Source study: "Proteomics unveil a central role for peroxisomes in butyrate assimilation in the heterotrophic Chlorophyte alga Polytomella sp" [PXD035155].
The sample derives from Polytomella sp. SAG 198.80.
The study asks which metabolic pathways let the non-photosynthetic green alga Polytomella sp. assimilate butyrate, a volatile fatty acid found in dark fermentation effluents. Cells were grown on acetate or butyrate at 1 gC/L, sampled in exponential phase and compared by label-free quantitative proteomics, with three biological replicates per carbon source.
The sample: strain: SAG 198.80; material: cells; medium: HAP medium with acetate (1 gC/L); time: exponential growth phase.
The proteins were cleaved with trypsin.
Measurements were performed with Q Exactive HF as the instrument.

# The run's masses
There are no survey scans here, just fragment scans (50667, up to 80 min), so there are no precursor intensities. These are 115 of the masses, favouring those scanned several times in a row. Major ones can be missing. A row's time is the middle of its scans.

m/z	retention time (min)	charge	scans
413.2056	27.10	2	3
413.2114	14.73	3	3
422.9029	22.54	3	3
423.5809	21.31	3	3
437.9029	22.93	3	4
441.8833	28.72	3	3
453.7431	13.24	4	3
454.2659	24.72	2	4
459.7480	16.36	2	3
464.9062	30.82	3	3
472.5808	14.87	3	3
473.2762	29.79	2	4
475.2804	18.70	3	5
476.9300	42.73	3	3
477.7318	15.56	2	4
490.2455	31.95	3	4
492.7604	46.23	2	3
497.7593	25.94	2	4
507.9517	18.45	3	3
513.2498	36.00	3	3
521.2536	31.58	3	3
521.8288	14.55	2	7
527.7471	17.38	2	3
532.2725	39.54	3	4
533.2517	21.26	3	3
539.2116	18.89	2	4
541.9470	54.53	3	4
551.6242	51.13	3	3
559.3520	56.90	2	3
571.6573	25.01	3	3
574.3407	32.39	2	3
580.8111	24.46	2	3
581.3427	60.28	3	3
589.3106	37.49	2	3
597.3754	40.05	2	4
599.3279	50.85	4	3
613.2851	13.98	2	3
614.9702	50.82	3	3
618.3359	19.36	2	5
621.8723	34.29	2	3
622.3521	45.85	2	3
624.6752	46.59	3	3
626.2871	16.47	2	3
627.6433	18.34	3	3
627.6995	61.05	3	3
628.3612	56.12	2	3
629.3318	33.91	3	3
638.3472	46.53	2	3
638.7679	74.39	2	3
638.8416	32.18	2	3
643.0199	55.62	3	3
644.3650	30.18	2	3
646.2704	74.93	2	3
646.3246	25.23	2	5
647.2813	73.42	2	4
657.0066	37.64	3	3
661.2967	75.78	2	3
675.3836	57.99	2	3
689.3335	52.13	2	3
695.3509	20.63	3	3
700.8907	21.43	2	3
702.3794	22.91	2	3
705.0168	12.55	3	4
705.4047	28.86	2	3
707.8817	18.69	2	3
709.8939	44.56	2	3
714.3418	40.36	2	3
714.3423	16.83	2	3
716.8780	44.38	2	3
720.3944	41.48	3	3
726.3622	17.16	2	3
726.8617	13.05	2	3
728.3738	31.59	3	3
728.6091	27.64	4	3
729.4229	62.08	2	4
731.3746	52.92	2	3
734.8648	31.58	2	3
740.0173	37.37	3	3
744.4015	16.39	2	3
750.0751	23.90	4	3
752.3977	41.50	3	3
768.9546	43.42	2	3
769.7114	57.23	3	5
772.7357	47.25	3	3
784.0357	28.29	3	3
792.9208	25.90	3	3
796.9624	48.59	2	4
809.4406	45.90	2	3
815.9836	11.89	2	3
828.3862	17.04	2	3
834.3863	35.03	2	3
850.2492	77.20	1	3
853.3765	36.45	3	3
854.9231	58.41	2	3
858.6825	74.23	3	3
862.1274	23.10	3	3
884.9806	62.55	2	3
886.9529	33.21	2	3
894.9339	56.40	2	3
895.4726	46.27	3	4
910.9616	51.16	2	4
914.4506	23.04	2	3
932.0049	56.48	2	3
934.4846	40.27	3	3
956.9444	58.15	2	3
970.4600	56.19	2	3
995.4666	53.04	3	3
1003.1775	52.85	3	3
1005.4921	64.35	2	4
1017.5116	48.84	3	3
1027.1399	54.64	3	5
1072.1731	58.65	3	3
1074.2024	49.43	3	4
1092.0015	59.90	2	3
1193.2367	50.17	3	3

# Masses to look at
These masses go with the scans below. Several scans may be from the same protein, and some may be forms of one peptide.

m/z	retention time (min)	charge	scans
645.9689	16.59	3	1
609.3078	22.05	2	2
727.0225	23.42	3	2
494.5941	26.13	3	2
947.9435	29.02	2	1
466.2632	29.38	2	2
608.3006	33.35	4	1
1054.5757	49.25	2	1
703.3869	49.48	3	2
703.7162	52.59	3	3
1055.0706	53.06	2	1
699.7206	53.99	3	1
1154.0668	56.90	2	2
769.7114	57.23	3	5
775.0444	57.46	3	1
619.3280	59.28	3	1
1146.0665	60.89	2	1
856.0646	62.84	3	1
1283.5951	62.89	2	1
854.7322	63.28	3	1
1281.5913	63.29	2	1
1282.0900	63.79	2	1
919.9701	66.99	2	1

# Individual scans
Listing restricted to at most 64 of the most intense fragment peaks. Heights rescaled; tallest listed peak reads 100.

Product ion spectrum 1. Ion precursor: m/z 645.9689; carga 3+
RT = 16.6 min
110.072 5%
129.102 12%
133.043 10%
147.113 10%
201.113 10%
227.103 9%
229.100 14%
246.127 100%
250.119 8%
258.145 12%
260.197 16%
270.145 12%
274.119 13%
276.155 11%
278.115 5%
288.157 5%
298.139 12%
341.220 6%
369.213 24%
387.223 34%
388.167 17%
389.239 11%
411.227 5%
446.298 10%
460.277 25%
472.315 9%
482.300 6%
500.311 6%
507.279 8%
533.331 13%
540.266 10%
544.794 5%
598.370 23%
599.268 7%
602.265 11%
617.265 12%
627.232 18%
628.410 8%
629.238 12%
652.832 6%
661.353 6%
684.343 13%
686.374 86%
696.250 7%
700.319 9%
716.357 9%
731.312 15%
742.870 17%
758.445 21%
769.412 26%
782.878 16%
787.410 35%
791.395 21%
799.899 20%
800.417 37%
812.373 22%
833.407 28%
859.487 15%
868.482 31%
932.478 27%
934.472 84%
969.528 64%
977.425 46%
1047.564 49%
Match: C(cam)LNYTNHTVM(ox)PEALEK
Confidence in the match: 0.99
Marked peaks: imm(H) at 110.07, y(1)-H2O at 129.10, a(1) at 133.04, y(1) at 147.11, a(2) at 246.13, y(2)-H2O at 258.15, b(2) at 274.12, y(2) at 276.16, int. PEA at 298.14, b(3) at 388.17, y(3) at 389.24, int. PEAL at 411.23, y(4) at 460.28, int. PEALE at 540.27, y(12)-H2O²⁺ at 684.34, y(6) at 686.37, y(7)-CH4SO at 769.41, y(7) at 833.41, y(8)-CH4SO at 868.48, y(8) at 932.48, y(9)-CH4SO at 969.53

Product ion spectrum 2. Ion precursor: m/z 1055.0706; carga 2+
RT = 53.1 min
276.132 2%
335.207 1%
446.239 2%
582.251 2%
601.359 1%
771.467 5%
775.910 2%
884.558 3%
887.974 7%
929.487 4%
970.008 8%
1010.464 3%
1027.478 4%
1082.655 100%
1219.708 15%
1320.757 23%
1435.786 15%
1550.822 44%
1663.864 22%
Match: AVFQLN(deam)DTHPTIAVAELLR
Confidence in the match: 0.99
Marked peaks: int. FQ at 276.13, b(4) at 446.24, y(5) at 601.36, y(7) at 771.47, y(14)²⁺ at 775.91, y(8) at 884.56, y(16)-NH3²⁺ at 887.97, y(17)²⁺ at 970.01, b(9)-NH3 at 1010.46, b(9) at 1027.48, y(10) at 1082.66, y(11) at 1219.71, y(12) at 1320.76, y(13) at 1435.79, y(14) at 1550.82

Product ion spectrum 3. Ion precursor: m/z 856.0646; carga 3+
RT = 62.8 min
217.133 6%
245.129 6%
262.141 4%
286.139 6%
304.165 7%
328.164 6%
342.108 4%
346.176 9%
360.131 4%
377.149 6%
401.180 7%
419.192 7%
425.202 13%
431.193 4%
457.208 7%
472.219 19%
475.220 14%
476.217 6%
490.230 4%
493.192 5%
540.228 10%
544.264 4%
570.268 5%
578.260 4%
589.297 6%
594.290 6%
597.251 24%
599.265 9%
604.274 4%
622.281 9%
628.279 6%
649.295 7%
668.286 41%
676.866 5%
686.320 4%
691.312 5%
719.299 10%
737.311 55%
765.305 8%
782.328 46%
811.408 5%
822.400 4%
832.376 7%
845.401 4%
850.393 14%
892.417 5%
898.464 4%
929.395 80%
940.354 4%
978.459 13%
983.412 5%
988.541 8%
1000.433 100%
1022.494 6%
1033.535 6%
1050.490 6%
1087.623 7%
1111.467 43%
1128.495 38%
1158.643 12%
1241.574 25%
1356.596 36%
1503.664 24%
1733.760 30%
Match: LW(kyn)DAVPFTEFDLQAFNAGDYDK
Confidence in the match: 0.90
Marked peaks: int. PF-CO at 217.13, int. PF at 245.13, y(2) at 262.14, int. DAV at 286.14, b(2) at 304.17, int. PFT-H2O at 328.16, int. PFT at 346.18, b(3)-H2O at 401.18, b(3) at 419.19, y(3) at 425.20, b(4)-H2O at 472.22, int. PFTE at 475.22, b(4) at 490.23, int. TEFD at 493.19, y(4) at 540.23, b(5) at 589.30, y(5) at 597.25, int. PFTEF at 622.28, y(6) at 668.29, int. PFTEFD at 737.31, y(7)-NH3 at 765.31, y(7) at 782.33, p-NH3³⁺ at 850.39, y(8) at 929.40, y(9)-NH3 at 983.41, y(9) at 1000.43, y(10)-NH3 at 1111.47, y(10) at 1128.50, y(11) at 1241.57, y(12) at 1356.60, y(13) at 1503.66, y(15) at 1733.76

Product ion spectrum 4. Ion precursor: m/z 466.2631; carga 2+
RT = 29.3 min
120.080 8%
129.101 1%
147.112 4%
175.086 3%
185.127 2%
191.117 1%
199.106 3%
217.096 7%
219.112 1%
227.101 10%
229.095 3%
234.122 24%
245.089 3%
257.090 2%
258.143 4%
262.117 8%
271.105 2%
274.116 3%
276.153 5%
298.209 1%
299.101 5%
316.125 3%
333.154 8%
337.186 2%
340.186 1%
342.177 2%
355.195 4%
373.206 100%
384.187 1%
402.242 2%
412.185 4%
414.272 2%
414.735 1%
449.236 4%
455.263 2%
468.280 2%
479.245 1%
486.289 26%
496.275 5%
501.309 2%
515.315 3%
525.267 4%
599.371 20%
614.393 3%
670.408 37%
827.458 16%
Match: NFALLPEK
Confidence in the match: 0.99
Marked peaks: imm(F) at 120.08, y(1)-H2O at 129.10, y(1) at 147.11, int. AL at 185.13, int. FA-CO at 191.12, int. PE-CO at 199.11, int. FA at 219.11, int. PE at 227.10, a(2) at 234.12, b(2)-NH3 at 245.09, y(2)-H2O at 258.14, b(2) at 262.12, y(2) at 276.15, int. ALL at 298.21, b(3)-NH3 at 316.13, b(3) at 333.15, int. LPE at 340.19, y(3)-H2O at 355.20, y(3) at 373.21, y(4)-H2O at 468.28, y(4) at 486.29, y(5) at 599.37, y(6) at 670.41

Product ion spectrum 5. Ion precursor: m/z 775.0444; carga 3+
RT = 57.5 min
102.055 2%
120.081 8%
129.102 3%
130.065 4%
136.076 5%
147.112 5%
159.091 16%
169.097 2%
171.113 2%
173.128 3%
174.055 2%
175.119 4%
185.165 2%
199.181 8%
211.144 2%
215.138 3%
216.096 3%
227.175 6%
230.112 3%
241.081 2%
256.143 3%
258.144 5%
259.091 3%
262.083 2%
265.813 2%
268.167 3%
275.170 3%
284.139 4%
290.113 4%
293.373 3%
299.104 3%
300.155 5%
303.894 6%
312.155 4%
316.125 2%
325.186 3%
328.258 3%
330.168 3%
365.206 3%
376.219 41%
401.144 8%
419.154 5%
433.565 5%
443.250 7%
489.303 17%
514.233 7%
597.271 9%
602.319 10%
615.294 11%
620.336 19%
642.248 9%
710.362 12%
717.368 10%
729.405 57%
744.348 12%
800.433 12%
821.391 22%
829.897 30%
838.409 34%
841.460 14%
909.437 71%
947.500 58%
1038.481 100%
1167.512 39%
Match: LLTDVEGLEWEEAW(diox)MITQK
Confidence in the match: 0.90
Marked peaks: imm(E) at 102.06, y(1)-H2O at 129.10, y(1) at 147.11, imm(W) at 159.09, int. GL at 171.11, a(2) at 199.18, int. LT at 215.14, b(2) at 227.18, int. TQ at 230.11, int. EE-H2O at 241.08, y(2)-NH3 at 258.14, int. EE at 259.09, y(2) at 275.17, int. AW(diox) at 290.11, int. EGL at 300.16, int. EW at 316.13, y(3) at 376.22, int. EAW(diox)-H2O at 401.14, int. EAW(diox) at 419.15, b(4) at 443.25, y(4) at 489.30, y(5) at 620.34, b(7)-H2O at 710.36, y(6)-NH3 at 821.39, y(6) at 838.41, b(8) at 841.46, y(7) at 909.44, y(8) at 1038.48, y(9) at 1167.51

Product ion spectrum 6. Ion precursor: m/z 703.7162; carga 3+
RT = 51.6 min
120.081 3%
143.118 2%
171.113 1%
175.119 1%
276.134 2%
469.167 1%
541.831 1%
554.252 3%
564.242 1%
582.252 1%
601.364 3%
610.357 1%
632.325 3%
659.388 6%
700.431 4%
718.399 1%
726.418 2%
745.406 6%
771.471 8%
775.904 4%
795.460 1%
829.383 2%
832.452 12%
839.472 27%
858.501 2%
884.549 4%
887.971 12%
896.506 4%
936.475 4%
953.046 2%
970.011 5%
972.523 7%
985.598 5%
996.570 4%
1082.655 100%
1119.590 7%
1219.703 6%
The same neutral mass as scan 2, in a different charge state. Shared peaks include scan 2's y(5), y(7), y(8), y(10), y(11), y(14)²⁺ and y(17)²⁺.
Match: AVFQLN(deam)DTHPTIAVAELLR
Confidence in the match: 0.98
Marked peaks: imm(F) at 120.08, a(2) at 143.12, b(2) at 171.11, y(1) at 175.12, int. FQ at 276.13, int. N(deam)DTH at 469.17, y(10)²⁺ at 541.83, b(10)-NH3²⁺ at 554.25, y(5) at 601.36, y(11)²⁺ at 610.36, y(6) at 700.43, y(13)²⁺ at 718.40, y(7) at 771.47, y(14)²⁺ at 775.90, y(15)²⁺ at 832.45, y(8) at 884.55, y(16)-NH3²⁺ at 887.97, y(17)²⁺ at 970.01, y(9) at 985.60, y(10) at 1082.66, y(11) at 1219.70

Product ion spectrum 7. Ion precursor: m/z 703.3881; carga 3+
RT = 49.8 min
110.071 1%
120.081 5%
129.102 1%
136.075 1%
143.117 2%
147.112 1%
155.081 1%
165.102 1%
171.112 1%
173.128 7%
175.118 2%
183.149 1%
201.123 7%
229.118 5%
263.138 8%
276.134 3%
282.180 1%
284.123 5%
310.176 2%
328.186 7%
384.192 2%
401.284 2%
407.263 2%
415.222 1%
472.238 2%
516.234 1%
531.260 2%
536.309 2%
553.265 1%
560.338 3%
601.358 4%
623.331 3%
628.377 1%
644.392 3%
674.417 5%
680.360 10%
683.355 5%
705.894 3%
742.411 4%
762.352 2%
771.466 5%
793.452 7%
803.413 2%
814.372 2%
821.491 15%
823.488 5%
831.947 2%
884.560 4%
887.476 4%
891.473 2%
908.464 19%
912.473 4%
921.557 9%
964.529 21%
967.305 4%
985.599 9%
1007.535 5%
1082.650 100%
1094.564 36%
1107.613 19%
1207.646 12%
Relative to scan 2, the neutral mass is about 0.98 Da lighter. Shared peaks include that scan's y(5), y(7), y(8) and y(10).
Match: AVFQLNDTHPTIAVAELLR
Confidence in the match: 0.99
Marked peaks: imm(H) at 110.07, imm(F) at 120.08, a(2) at 143.12, b(2) at 171.11, y(1) at 175.12, y(3) at 401.28, b(10)-H2O²⁺ at 553.27, y(5) at 601.36, y(7) at 771.47, y(15)²⁺ at 831.95, y(8) at 884.56, y(16)-NH3²⁺ at 887.48, y(9) at 985.60, y(10) at 1082.65

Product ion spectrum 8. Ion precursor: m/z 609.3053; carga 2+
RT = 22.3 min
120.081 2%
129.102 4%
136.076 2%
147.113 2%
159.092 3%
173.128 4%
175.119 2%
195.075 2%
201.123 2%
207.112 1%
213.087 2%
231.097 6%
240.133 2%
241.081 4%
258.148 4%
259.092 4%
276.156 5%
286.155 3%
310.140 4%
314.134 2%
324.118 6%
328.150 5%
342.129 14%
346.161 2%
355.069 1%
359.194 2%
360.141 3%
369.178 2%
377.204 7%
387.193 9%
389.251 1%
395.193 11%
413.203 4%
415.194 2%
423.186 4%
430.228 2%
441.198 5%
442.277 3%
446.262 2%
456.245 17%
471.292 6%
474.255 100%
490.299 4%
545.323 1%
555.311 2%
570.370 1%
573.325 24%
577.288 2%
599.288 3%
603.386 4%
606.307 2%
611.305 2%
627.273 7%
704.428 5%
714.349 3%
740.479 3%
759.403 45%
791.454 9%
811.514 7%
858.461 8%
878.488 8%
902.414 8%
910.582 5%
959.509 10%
Match: EETVWVPTEK
Confidence in the match: 0.99
Marked peaks: y(1)-H2O at 129.10, y(1) at 147.11, imm(W) at 159.09, int. TV-CO at 173.13, int. TV at 201.12, a(2) at 231.10, b(2)-H2O at 241.08, y(2)-H2O at 258.15, b(2) at 259.09, y(2) at 276.16, int. VW at 286.16, int. PTE-H2O at 310.14, int. PTE at 328.15, b(3)-H2O at 342.13, y(3)-H2O at 359.19, b(3) at 360.14, y(3) at 377.20, b(4)-H2O at 441.20, y(4)-H2O at 456.25, y(4) at 474.26, y(5)-H2O at 555.31, y(5) at 573.33, b(5)-H2O at 627.27, y(6) at 759.40

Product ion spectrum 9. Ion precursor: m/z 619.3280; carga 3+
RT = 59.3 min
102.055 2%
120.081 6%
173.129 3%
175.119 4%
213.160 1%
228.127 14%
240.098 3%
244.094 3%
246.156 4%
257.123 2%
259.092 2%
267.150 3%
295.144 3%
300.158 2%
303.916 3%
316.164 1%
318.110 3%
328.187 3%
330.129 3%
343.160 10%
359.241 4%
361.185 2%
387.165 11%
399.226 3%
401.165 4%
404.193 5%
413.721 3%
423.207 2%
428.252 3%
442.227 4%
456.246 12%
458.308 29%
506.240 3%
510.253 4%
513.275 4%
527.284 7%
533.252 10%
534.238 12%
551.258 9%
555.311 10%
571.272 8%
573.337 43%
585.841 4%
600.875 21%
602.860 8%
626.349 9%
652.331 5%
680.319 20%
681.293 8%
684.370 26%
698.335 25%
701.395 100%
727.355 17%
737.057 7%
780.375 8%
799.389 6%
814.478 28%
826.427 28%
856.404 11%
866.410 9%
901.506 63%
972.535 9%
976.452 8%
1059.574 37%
Match: QQFFFVSASIQDVLAR
Confidence in the match: 0.99
Marked peaks: imm(F) at 120.08, y(1) at 175.12, int. VL at 213.16, b(2)-NH3 at 240.10, int. QD at 244.09, y(2) at 246.16, b(2) at 257.12, int. FF-CO at 267.15, int. FF at 295.14, int. DVL at 328.19, int. QDV at 343.16, y(3) at 359.24, b(3)-NH3 at 387.17, y(7)-NH3²⁺ at 399.23, b(3) at 404.19, int. IQDV at 456.25, y(4) at 458.31, b(4)-H2O at 533.25, b(4)-NH3 at 534.24, b(4) at 551.26, y(5) at 573.34, b(5)-H2O at 680.32, b(5)-NH3 at 681.29, y(6)-NH3 at 684.37, b(5) at 698.34, y(6) at 701.40, b(6)-NH3 at 780.38, y(7) at 814.48, b(7)-H2O at 866.41, y(8) at 901.51, y(9) at 972.54, y(10) at 1059.57

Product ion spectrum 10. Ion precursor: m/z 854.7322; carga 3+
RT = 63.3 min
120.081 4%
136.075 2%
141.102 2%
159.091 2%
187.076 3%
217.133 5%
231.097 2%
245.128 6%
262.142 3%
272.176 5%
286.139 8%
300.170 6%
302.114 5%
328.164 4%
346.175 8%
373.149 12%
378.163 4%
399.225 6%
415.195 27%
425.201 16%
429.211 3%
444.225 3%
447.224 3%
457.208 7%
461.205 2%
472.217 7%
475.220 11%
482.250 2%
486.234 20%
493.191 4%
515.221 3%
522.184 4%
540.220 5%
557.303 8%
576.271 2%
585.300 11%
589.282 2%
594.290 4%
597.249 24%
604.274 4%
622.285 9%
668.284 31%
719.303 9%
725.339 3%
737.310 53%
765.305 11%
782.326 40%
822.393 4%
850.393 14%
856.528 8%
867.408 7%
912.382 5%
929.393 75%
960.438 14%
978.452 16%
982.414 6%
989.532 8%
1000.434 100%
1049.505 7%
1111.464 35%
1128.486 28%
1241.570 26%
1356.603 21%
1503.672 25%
Against scan 3, this peptide measures about 4.00 Da lighter. The peaks in common include scan 3's y(6), y(7), y(8), y(9), y(10), y(11), y(12) and y(13). Moved by the same mass: that scan's b(2) to 300.17, b(3) to 415.20, b(4) to 486.23, b(5) to 585.30.
Match: LWDAVPFTEFDLQAFNAGDYDK
Confidence in the match: 0.99
Marked peaks: imm(F) at 120.08, imm(Y) at 136.08, imm(W) at 159.09, int. PF-CO at 217.13, int. TE at 231.10, int. PF at 245.13, y(2) at 262.14, a(2) at 272.18, int. DAV at 286.14, b(2) at 300.17, int. WD at 302.11, int. PFT-H2O at 328.16, int. PFT at 346.18, int. WDA at 373.15, int. FTE at 378.16, b(3) at 415.20, y(3) at 425.20, int. WDAV at 472.22, int. PFTE at 475.22, b(4) at 486.23, int. TEFD at 493.19, y(4) at 540.22, a(5) at 557.30, b(5) at 585.30, y(5) at 597.25, int. PFTEF at 622.29, y(6) at 668.28, int. PFTEFD at 737.31, y(7)-NH3 at 765.31, y(7) at 782.33, y(8)-NH3 at 912.38, y(8) at 929.39, y(9)-H2O at 982.41, y(9) at 1000.43, y(10)-NH3 at 1111.46, y(10) at 1128.49, y(11) at 1241.57, y(12) at 1356.60, y(13) at 1503.67

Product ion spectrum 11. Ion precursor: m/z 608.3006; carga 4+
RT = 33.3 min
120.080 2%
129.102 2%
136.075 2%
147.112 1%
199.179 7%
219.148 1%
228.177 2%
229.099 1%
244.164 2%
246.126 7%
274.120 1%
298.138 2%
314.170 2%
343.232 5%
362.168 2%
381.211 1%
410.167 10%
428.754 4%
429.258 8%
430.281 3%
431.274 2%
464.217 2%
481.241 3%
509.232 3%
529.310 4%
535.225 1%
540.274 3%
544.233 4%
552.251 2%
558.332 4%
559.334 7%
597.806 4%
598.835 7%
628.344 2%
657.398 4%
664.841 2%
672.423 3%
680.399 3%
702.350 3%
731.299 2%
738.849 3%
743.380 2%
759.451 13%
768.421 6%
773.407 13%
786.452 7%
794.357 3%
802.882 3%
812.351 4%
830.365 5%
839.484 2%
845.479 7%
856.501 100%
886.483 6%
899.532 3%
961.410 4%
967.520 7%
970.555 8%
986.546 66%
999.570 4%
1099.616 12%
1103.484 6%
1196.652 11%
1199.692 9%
Match: C(cam)LNYTNHTVMPEALEKWPVK
Confidence in the match: 0.99
Marked peaks: y(1)-H2O at 129.10, imm(Y) at 136.08, y(1) at 147.11, a(2) at 246.13, b(2) at 274.12, y(3) at 343.23, y(4) at 529.31, b(9)²⁺ at 552.25, y(10)²⁺ at 598.84, y(5) at 657.40, y(6)-H2O at 768.42, y(6) at 786.45, y(7) at 899.53, y(8) at 970.56, y(9) at 1099.62, b(9) at 1103.48, y(10) at 1196.65

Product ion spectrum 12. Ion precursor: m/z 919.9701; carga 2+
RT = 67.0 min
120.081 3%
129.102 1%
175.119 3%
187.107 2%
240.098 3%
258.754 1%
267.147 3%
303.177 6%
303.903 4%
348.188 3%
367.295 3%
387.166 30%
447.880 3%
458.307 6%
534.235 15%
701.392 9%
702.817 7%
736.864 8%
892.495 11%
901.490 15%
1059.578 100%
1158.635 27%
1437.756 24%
Relative to scan 9, this peptide measures about 17.04 Da lighter. Recurring here: scan 9's y(1), y(4), y(6) and y(10). Moved by the same mass: scan 9's b(3) to 387.17, b(4) to 534.24.
Match: (pyro)-QQFFFVSASIQDVLAR
Confidence in the match: 0.99
Marked peaks: imm(F) at 120.08, y(1) at 175.12, int. VS at 187.11, b(2) at 240.10, b(3) at 387.17, y(4) at 458.31, b(4) at 534.24, y(6) at 701.39, y(10) at 1059.58, y(11) at 1158.64

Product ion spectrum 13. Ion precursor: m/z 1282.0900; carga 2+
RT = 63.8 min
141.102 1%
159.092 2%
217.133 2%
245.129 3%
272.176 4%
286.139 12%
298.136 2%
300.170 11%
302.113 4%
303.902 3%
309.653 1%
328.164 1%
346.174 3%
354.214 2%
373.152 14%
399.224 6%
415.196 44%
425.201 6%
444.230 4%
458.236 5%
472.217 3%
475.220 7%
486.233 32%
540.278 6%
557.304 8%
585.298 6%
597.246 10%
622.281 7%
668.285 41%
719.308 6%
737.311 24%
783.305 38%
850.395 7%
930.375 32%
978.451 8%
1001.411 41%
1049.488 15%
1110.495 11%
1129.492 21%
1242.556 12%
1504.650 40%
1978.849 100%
Relative to scan 10, this peptide measures about 0.99 Da heavier. Recurring here: that scan's b(2), b(3), b(4), b(5), y(3), y(5) and y(6). Moved by the same mass: scan 10's y(7) to 783.31, y(8) to 930.38, y(9) to 1001.41, y(10) to 1129.49, y(11) to 1242.56.
Match: LWDAVPFTEFDLQAFN(deam)AGDYDK
Confidence in the match: 0.99
Marked peaks: imm(W) at 159.09, int. PF-CO at 217.13, int. PF at 245.13, a(2) at 272.18, int. DAV at 286.14, b(2) at 300.17, int. WD at 302.11, int. PFT-H2O at 328.16, int. PFT at 346.17, int. WDA at 373.15, b(3) at 415.20, y(3) at 425.20, a(4) at 458.24, int. WDAV at 472.22, b(4) at 486.23, a(5) at 557.30, b(5) at 585.30, y(5) at 597.25, int. PFTEF at 622.28, y(6) at 668.29, int. PFTEFD at 737.31, y(7) at 783.31, y(8) at 930.38, y(9) at 1001.41, y(10) at 1129.49, y(11) at 1242.56, y(13) at 1504.65, y(17) at 1978.85

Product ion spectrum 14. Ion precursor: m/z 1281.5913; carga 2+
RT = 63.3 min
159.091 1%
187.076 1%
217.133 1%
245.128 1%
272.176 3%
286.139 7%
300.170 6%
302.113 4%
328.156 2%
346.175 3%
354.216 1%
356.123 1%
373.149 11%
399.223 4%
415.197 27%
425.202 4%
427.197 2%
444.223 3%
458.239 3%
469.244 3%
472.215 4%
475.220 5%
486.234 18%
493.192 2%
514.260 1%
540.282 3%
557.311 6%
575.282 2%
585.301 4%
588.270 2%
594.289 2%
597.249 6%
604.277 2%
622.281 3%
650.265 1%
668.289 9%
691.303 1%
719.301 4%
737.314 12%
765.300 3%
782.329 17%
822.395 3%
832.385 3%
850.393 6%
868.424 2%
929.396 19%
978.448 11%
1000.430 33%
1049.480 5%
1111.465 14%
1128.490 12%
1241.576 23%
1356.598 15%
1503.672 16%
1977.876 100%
The same neutral mass as scan 10, in a different charge state and at about the same time. Shared peaks include scan 10's y(6), y(7), y(8), y(9), y(10), y(11), y(12) and y(13).
Match: LWDAVPFTEFDLQAFNAGDYDK
Confidence in the match: 0.99
Marked peaks: imm(W) at 159.09, int. PF-CO at 217.13, int. PF at 245.13, a(2) at 272.18, int. DAV at 286.14, b(2) at 300.17, int. WD at 302.11, int. PFT at 346.18, int. WDA at 373.15, b(3) at 415.20, y(3) at 425.20, a(4) at 458.24, int. WDAV at 472.22, int. PFTE at 475.22, b(4) at 486.23, int. TEFD at 493.19, b(5) at 585.30, y(5) at 597.25, int. PFTEF at 622.28, y(6) at 668.29, int. PFTEFD at 737.31, y(7)-NH3 at 765.30, y(7) at 782.33, y(8) at 929.40, y(9) at 1000.43, y(10)-NH3 at 1111.47, y(10) at 1128.49, y(11) at 1241.58, y(12) at 1356.60, y(13) at 1503.67, y(17) at 1977.88

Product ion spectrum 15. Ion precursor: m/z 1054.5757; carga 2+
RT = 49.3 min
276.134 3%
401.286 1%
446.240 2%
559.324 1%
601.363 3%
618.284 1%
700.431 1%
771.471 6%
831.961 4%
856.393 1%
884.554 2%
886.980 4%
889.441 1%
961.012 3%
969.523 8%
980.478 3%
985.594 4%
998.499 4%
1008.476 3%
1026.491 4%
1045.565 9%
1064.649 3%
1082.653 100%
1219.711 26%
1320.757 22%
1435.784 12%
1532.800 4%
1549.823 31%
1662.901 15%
Same neutral mass as scan 7, in a different charge state. Recurring here: that scan's y(3), y(5), y(7), y(8), y(9), y(10) and y(15)²⁺.
Match: AVFQLNDTHPTIAVAELLR
Confidence in the match: 0.99
Marked peaks: int. FQ at 276.13, y(3) at 401.29, b(4) at 446.24, b(5) at 559.32, y(5) at 601.36, y(6) at 700.43, y(7) at 771.47, y(15)²⁺ at 831.96, y(8) at 884.55, y(16)-H2O²⁺ at 886.98, b(8) at 889.44, y(17)-NH3²⁺ at 961.01, y(17)²⁺ at 969.52, y(9) at 985.59, a(9) at 998.50, b(9)-H2O at 1008.48, b(9) at 1026.49, p-H2O²⁺ at 1045.57, y(10)-H2O at 1064.65, y(10) at 1082.65, y(11) at 1219.71, y(12) at 1320.76, y(13) at 1435.78, y(14)-NH3 at 1532.80, y(14) at 1549.82, y(15) at 1662.90

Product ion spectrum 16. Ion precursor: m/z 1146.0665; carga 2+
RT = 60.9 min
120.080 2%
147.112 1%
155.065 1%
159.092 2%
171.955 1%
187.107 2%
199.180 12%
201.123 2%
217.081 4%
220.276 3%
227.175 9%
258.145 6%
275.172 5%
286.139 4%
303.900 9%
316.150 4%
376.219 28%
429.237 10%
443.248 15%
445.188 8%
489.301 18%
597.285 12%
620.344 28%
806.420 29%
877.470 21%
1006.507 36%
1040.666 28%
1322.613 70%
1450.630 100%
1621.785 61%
Compared with scan 5, this peptide measures about 31.99 Da lighter. The peaks in common include scan 5's b(2), b(4), y(1), y(2), y(3), y(4) and y(5). Shifted by that mass: scan 5's y(6) to 806.42, y(8) to 1006.51.
Match: LLTDVEGLEWEEAWMITQK
Confidence in the match: 0.99
Marked peaks: y(1) at 147.11, imm(W) at 159.09, a(2) at 199.18, b(2) at 227.18, y(2)-NH3 at 258.15, y(2) at 275.17, int. VEG at 286.14, int. TDV at 316.15, y(3) at 376.22, int. LTDV at 429.24, b(4) at 443.25, y(4) at 489.30, y(5) at 620.34, y(6) at 806.42, y(7) at 877.47, y(8) at 1006.51

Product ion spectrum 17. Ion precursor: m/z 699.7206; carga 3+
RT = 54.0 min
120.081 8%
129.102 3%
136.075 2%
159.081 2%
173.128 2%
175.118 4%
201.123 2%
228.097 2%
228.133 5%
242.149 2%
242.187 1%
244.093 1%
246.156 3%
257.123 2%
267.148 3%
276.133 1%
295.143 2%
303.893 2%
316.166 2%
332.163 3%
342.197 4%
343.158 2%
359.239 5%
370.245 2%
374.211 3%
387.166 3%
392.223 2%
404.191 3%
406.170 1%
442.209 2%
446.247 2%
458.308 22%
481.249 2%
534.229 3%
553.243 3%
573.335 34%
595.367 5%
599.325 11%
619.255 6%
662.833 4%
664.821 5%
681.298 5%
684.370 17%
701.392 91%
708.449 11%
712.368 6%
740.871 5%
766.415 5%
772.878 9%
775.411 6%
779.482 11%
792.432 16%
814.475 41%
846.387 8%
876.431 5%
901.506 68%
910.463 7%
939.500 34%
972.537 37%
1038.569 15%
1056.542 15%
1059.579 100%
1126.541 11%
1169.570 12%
Against scan 9, this peptide measures about 241.18 Da heavier. Recurring here: scan 9's y(3), y(4), y(5), y(6), y(7), y(8), y(9) and y(10). Moved by the same mass: scan 9's b(4) to 792.43 (b(6) here), b(5) to 939.50 (b(7) here).
Match: LKQQFFFVSASIQDVLAR
Confidence in the match: 0.99
Marked peaks: imm(F) at 120.08, int. SI-CO at 173.13, y(1) at 175.12, int. SI at 201.12, int. IQ at 242.15, b(2) at 242.19, int. QD at 244.09, y(2) at 246.16, int. QQ at 257.12, int. FF-CO at 267.15, int. QF at 276.13, int. FF at 295.14, y(6)-H2O²⁺ at 342.20, int. QDV at 343.16, y(3) at 359.24, b(3) at 370.25, int. QQF at 404.19, int. FFF at 442.21, y(4) at 458.31, y(5) at 573.34, y(6)-NH3 at 684.37, y(6) at 701.39, b(6)-NH3 at 775.41, b(6) at 792.43, y(7) at 814.48, y(8) at 901.51, b(7) at 939.50, y(9) at 972.54, b(8) at 1038.57, y(10) at 1059.58

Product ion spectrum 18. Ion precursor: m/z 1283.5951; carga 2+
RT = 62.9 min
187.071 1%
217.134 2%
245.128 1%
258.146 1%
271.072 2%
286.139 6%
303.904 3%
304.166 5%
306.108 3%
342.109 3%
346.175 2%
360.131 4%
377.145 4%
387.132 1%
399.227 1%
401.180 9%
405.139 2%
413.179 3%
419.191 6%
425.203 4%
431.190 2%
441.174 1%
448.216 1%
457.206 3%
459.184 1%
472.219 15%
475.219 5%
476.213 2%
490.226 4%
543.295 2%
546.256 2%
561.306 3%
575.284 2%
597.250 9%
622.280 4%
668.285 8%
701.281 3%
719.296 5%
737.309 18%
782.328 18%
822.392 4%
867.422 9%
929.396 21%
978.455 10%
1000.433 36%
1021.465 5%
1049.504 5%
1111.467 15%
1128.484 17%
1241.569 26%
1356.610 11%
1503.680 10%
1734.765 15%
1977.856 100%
The same neutral mass as scan 3, at another charge and at about the same time. The peaks in common include scan 3's y(6), y(7), y(8), y(9), y(10), y(11), y(12) and y(13).
Match: LW(kyn)DAVPFTEFDLQAFNAGDYDK
Confidence in the match: 0.90
Marked peaks: int. DA at 187.07, int. PF-CO at 217.13, int. PF at 245.13, int. DAV at 286.14, b(2) at 304.17, int. W(kyn)D at 306.11, int. PFT at 346.18, int. W(kyn)DA at 377.15, b(3)-H2O at 401.18, b(3) at 419.19, y(3) at 425.20, b(4)-H2O at 472.22, int. PFTE at 475.22, int. W(kyn)DAV at 476.21, b(4) at 490.23, y(5) at 597.25, int. PFTEF at 622.28, y(6) at 668.29, int. PFTEFD at 737.31, y(7) at 782.33, y(8) at 929.40, y(9) at 1000.43, y(10)-NH3 at 1111.47, y(10) at 1128.48, y(11) at 1241.57, y(12) at 1356.61, y(13) at 1503.68, y(17) at 1977.86

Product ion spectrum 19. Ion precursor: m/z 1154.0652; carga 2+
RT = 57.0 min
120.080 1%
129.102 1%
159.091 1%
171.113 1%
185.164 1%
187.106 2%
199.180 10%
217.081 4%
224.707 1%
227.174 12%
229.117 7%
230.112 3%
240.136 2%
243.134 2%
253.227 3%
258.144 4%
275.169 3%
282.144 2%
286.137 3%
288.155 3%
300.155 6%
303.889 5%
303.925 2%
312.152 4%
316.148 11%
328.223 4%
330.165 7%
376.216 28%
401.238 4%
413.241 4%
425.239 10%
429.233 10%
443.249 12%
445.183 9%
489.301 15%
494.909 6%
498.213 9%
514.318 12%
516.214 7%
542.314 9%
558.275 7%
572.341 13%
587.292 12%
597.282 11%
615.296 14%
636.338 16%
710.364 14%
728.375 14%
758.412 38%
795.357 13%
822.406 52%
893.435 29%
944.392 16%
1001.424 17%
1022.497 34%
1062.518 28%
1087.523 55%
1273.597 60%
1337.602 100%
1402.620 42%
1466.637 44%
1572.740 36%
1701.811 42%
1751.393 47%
Against scan 16, the neutral mass is about 16.00 Da heavier. The peaks in common include scan 16's b(2), b(4), y(2), y(3) and y(4). Shifted by that mass: scan 16's y(5) to 636.34, y(6) to 822.41, y(8) to 1022.50.
Match: LLTDVEGLEWEEAWM(ox)ITQK
Confidence in the match: 0.99
Marked peaks: y(1)-H2O at 129.10, imm(W) at 159.09, a(2) at 199.18, b(2) at 227.17, y(2)-NH3 at 258.14, y(2) at 275.17, int. EGL-H2O at 282.14, int. VEG at 286.14, int. EGL at 300.16, int. LTD-H2O at 312.15, int. TDV at 316.15, b(3) at 328.22, int. LTD at 330.17, y(3) at 376.22, b(4)-H2O at 425.24, int. LTDV at 429.23, b(4) at 443.25, y(4) at 489.30, a(5) at 514.32, b(5) at 542.31, y(5) at 636.34, b(7)-H2O at 710.36, b(7) at 728.38, y(6)-CH4SO at 758.41, y(6) at 822.41, y(7) at 893.44, y(8) at 1022.50, y(10) at 1337.60, y(11) at 1466.64, y(14)-CH4SO at 1701.81

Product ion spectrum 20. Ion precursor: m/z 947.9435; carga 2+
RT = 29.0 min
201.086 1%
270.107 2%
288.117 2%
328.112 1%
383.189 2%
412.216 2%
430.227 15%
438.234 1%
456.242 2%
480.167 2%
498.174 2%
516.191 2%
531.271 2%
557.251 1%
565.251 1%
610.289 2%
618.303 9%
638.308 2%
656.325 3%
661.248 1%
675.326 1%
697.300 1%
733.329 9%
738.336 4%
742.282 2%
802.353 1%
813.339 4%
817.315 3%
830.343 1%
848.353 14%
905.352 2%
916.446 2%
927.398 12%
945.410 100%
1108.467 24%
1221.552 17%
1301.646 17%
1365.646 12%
Match: AESISSVLYPN(deam)DSTPEGK
Confidence in the match: 0.98
Marked peaks: b(2) at 201.09, b(3)-H2O at 270.11, b(3) at 288.12, int. PN(deam)D at 328.11, b(4)-H2O at 383.19, y(4)-H2O at 412.22, y(4) at 430.23, int. PN(deam)DST at 516.19, y(5) at 531.27, b(6)-H2O at 557.25, y(6) at 618.30, b(7)-H2O at 656.33, y(7) at 733.33, y(8)-H2O at 830.34, y(8) at 848.35, y(9)-H2O at 927.40, y(9) at 945.41, y(10) at 1108.47, y(11) at 1221.55

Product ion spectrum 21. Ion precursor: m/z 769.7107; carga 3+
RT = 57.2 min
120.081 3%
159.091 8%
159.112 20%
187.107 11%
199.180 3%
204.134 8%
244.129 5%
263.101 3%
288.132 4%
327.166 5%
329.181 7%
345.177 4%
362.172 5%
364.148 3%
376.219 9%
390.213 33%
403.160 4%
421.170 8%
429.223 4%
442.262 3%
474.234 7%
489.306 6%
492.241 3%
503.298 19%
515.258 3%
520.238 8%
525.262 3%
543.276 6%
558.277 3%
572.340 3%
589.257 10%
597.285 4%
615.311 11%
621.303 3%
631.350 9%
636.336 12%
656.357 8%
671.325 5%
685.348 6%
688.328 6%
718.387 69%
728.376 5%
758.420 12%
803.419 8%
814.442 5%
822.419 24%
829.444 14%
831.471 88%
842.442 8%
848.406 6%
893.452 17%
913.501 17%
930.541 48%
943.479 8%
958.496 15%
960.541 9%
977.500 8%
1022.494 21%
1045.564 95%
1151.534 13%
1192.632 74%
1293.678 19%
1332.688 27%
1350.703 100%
The same neutral mass as scan 19, at another charge and at about the same time. Shared peaks include that scan's b(7), y(3), y(4), y(5), y(6), y(7) and y(8).
Match: LLTDVEGLEWEEAWM(ox)ITQK
Confidence in the match: 0.90
Marked peaks: imm(W) at 159.09, a(2) at 199.18, y(3) at 376.22, y(4) at 489.31, y(5)-CH4SO at 572.34, y(5) at 636.34, b(7) at 728.38, y(6)-CH4SO at 758.42, y(6) at 822.42, y(7) at 893.45, y(8)-CH4SO at 958.50, y(8) at 1022.49, y(9) at 1151.53

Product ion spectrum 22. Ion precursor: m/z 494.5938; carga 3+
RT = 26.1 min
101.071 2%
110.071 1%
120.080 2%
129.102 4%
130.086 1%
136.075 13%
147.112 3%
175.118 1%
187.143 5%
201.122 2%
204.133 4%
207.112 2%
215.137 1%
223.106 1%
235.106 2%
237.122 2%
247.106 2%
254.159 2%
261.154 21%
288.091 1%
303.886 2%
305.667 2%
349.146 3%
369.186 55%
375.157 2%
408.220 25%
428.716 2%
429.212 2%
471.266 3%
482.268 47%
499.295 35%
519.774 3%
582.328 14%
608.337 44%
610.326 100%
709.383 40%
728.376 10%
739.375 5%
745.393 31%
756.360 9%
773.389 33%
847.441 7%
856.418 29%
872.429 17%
Match: RPDIQYTISFGGK
Confidence in the match: 0.99
Marked peaks: imm(Q) at 101.07, imm(F) at 120.08, y(1)-H2O at 129.10, y(1)-NH3 at 130.09, imm(Y) at 136.08, y(1) at 147.11, int. TI-CO at 187.14, int. IS at 201.12, y(2) at 204.13, int. SF-CO at 207.11, int. TI at 215.14, int. SF at 235.11, b(2) at 254.16, y(3) at 261.15, b(5)²⁺ at 305.67, int. SFGG at 349.15, b(3) at 369.19, y(4) at 408.22, b(7)-H2O²⁺ at 428.72, b(7)-NH3²⁺ at 429.21, b(4) at 482.27, a(5) at 582.33, y(6) at 608.34, b(5) at 610.33, y(7) at 709.38, a(6) at 745.39, b(6)-NH3 at 756.36, b(6) at 773.39, b(7)-H2O at 856.42

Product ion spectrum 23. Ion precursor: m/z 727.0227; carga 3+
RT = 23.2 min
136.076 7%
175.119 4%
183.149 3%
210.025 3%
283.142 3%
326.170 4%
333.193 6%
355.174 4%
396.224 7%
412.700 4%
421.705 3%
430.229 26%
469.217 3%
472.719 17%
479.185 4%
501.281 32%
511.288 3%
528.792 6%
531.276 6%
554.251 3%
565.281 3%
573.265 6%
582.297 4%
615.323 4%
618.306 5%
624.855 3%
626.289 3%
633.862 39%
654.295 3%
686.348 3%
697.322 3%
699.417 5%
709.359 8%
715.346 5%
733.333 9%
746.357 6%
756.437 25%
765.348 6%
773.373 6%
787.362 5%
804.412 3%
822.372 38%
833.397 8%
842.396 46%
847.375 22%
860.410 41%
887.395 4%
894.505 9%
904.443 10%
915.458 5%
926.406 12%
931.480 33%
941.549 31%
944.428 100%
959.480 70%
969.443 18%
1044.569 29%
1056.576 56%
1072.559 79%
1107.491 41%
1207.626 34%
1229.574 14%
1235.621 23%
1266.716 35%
Compared with scan 20, the neutral mass is about 284.17 Da heavier. Recurring here: that scan's y(4), y(5), y(6) and y(7).
Match: ERAESISSVLYPNDSTPEGK
Confidence in the match: 0.99
Marked peaks: imm(Y) at 136.08, b(8)-H2O²⁺ at 421.71, y(4) at 430.23, y(9)²⁺ at 472.72, y(5) at 531.28, y(10)²⁺ at 554.25, b(5) at 573.27, y(6) at 618.31, b(6) at 686.35, b(13)-NH3²⁺ at 715.35, y(7) at 733.33, b(7) at 773.37, b(8)-H2O at 842.40, y(8) at 847.38, b(8) at 860.41, a(9) at 931.48, y(9) at 944.43, b(9) at 959.48, a(10) at 1044.57, b(10) at 1072.56, y(10) at 1107.49, a(11) at 1207.63, b(11) at 1235.62

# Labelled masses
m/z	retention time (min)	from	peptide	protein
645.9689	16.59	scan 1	C(cam)LNYTNHTVM(ox)PEALEK	Alpha-1,4 glucan phosphorylase (A0A7S0V133)
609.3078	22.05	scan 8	EETVWVPTEK	Alpha-1,4 glucan phosphorylase (A0A7S0V133)
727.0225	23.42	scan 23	ERAESISSVLYPNDSTPEGK	Alpha-1,4 glucan phosphorylase (A0A7S0V133)
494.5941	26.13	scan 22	RPDIQYTISFGGK	Alpha-1,4 glucan phosphorylase (A0A7S0V133)
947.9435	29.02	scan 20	AESISSVLYPN(deam)DSTPEGK	Alpha-1,4 glucan phosphorylase (A0A7S0V133)
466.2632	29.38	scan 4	NFALLPEK	Alpha-1,4 glucan phosphorylase (A0A7S0V133)
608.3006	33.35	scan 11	C(cam)LNYTNHTVMPEALEKWPVK	Alpha-1,4 glucan phosphorylase (A0A7S0V133)
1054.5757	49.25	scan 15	AVFQLNDTHPTIAVAELLR	Alpha-1,4 glucan phosphorylase (A0A7S0V133)
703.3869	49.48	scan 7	AVFQLNDTHPTIAVAELLR	Alpha-1,4 glucan phosphorylase (A0A7S0V133)
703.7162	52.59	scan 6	AVFQLN(deam)DTHPTIAVAELLR	Alpha-1,4 glucan phosphorylase (A0A7S0V133)
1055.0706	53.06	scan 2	AVFQLN(deam)DTHPTIAVAELLR	Alpha-1,4 glucan phosphorylase (A0A7S0V133)
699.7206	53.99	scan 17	LKQQFFFVSASIQDVLAR	Alpha-1,4 glucan phosphorylase (A0A7S0V133)
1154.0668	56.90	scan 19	LLTDVEGLEWEEAWM(ox)ITQK	Alpha-1,4 glucan phosphorylase (A0A7S0V133)
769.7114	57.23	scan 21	LLTDVEGLEWEEAWM(ox)ITQK	Alpha-1,4 glucan phosphorylase (A0A7S0V133)
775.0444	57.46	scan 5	LLTDVEGLEWEEAW(diox)MITQK	Alpha-1,4 glucan phosphorylase (A0A7S0V133)
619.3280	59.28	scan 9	QQFFFVSASIQDVLAR	Alpha-1,4 glucan phosphorylase (A0A7S0V133)
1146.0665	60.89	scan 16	LLTDVEGLEWEEAWMITQK	Alpha-1,4 glucan phosphorylase (A0A7S0V133)
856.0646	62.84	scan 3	LW(kyn)DAVPFTEFDLQAFNAGDYDK	Alpha-1,4 glucan phosphorylase (A0A7S0V133)
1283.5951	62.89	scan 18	LW(kyn)DAVPFTEFDLQAFNAGDYDK	Alpha-1,4 glucan phosphorylase (A0A7S0V133)
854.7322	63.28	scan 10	LWDAVPFTEFDLQAFNAGDYDK	Alpha-1,4 glucan phosphorylase (A0A7S0V133)
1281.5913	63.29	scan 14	LWDAVPFTEFDLQAFNAGDYDK	Alpha-1,4 glucan phosphorylase (A0A7S0V133)
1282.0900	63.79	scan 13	LWDAVPFTEFDLQAFN(deam)AGDYDK	Alpha-1,4 glucan phosphorylase (A0A7S0V133)
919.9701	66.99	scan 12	(pyro)-QQFFFVSASIQDVLAR	Alpha-1,4 glucan phosphorylase (A0A7S0V133)

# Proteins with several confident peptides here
- Scans 1, 2, 3, 4, 5, 6, 7, 8, 9, 10, 11, 12, 13, 14, 15, 16, 17, 18, 19, 20, 21, 22 and 23: 12 peptides of Alpha-1,4 glucan phosphorylase (PPAR00522_LOCUS10682, A0A7S0V133, Polytomella parva). These scans cover residues 228-240, 250-259, 283-304, 310-329, 333-350 and 358-423 of its 879 residues.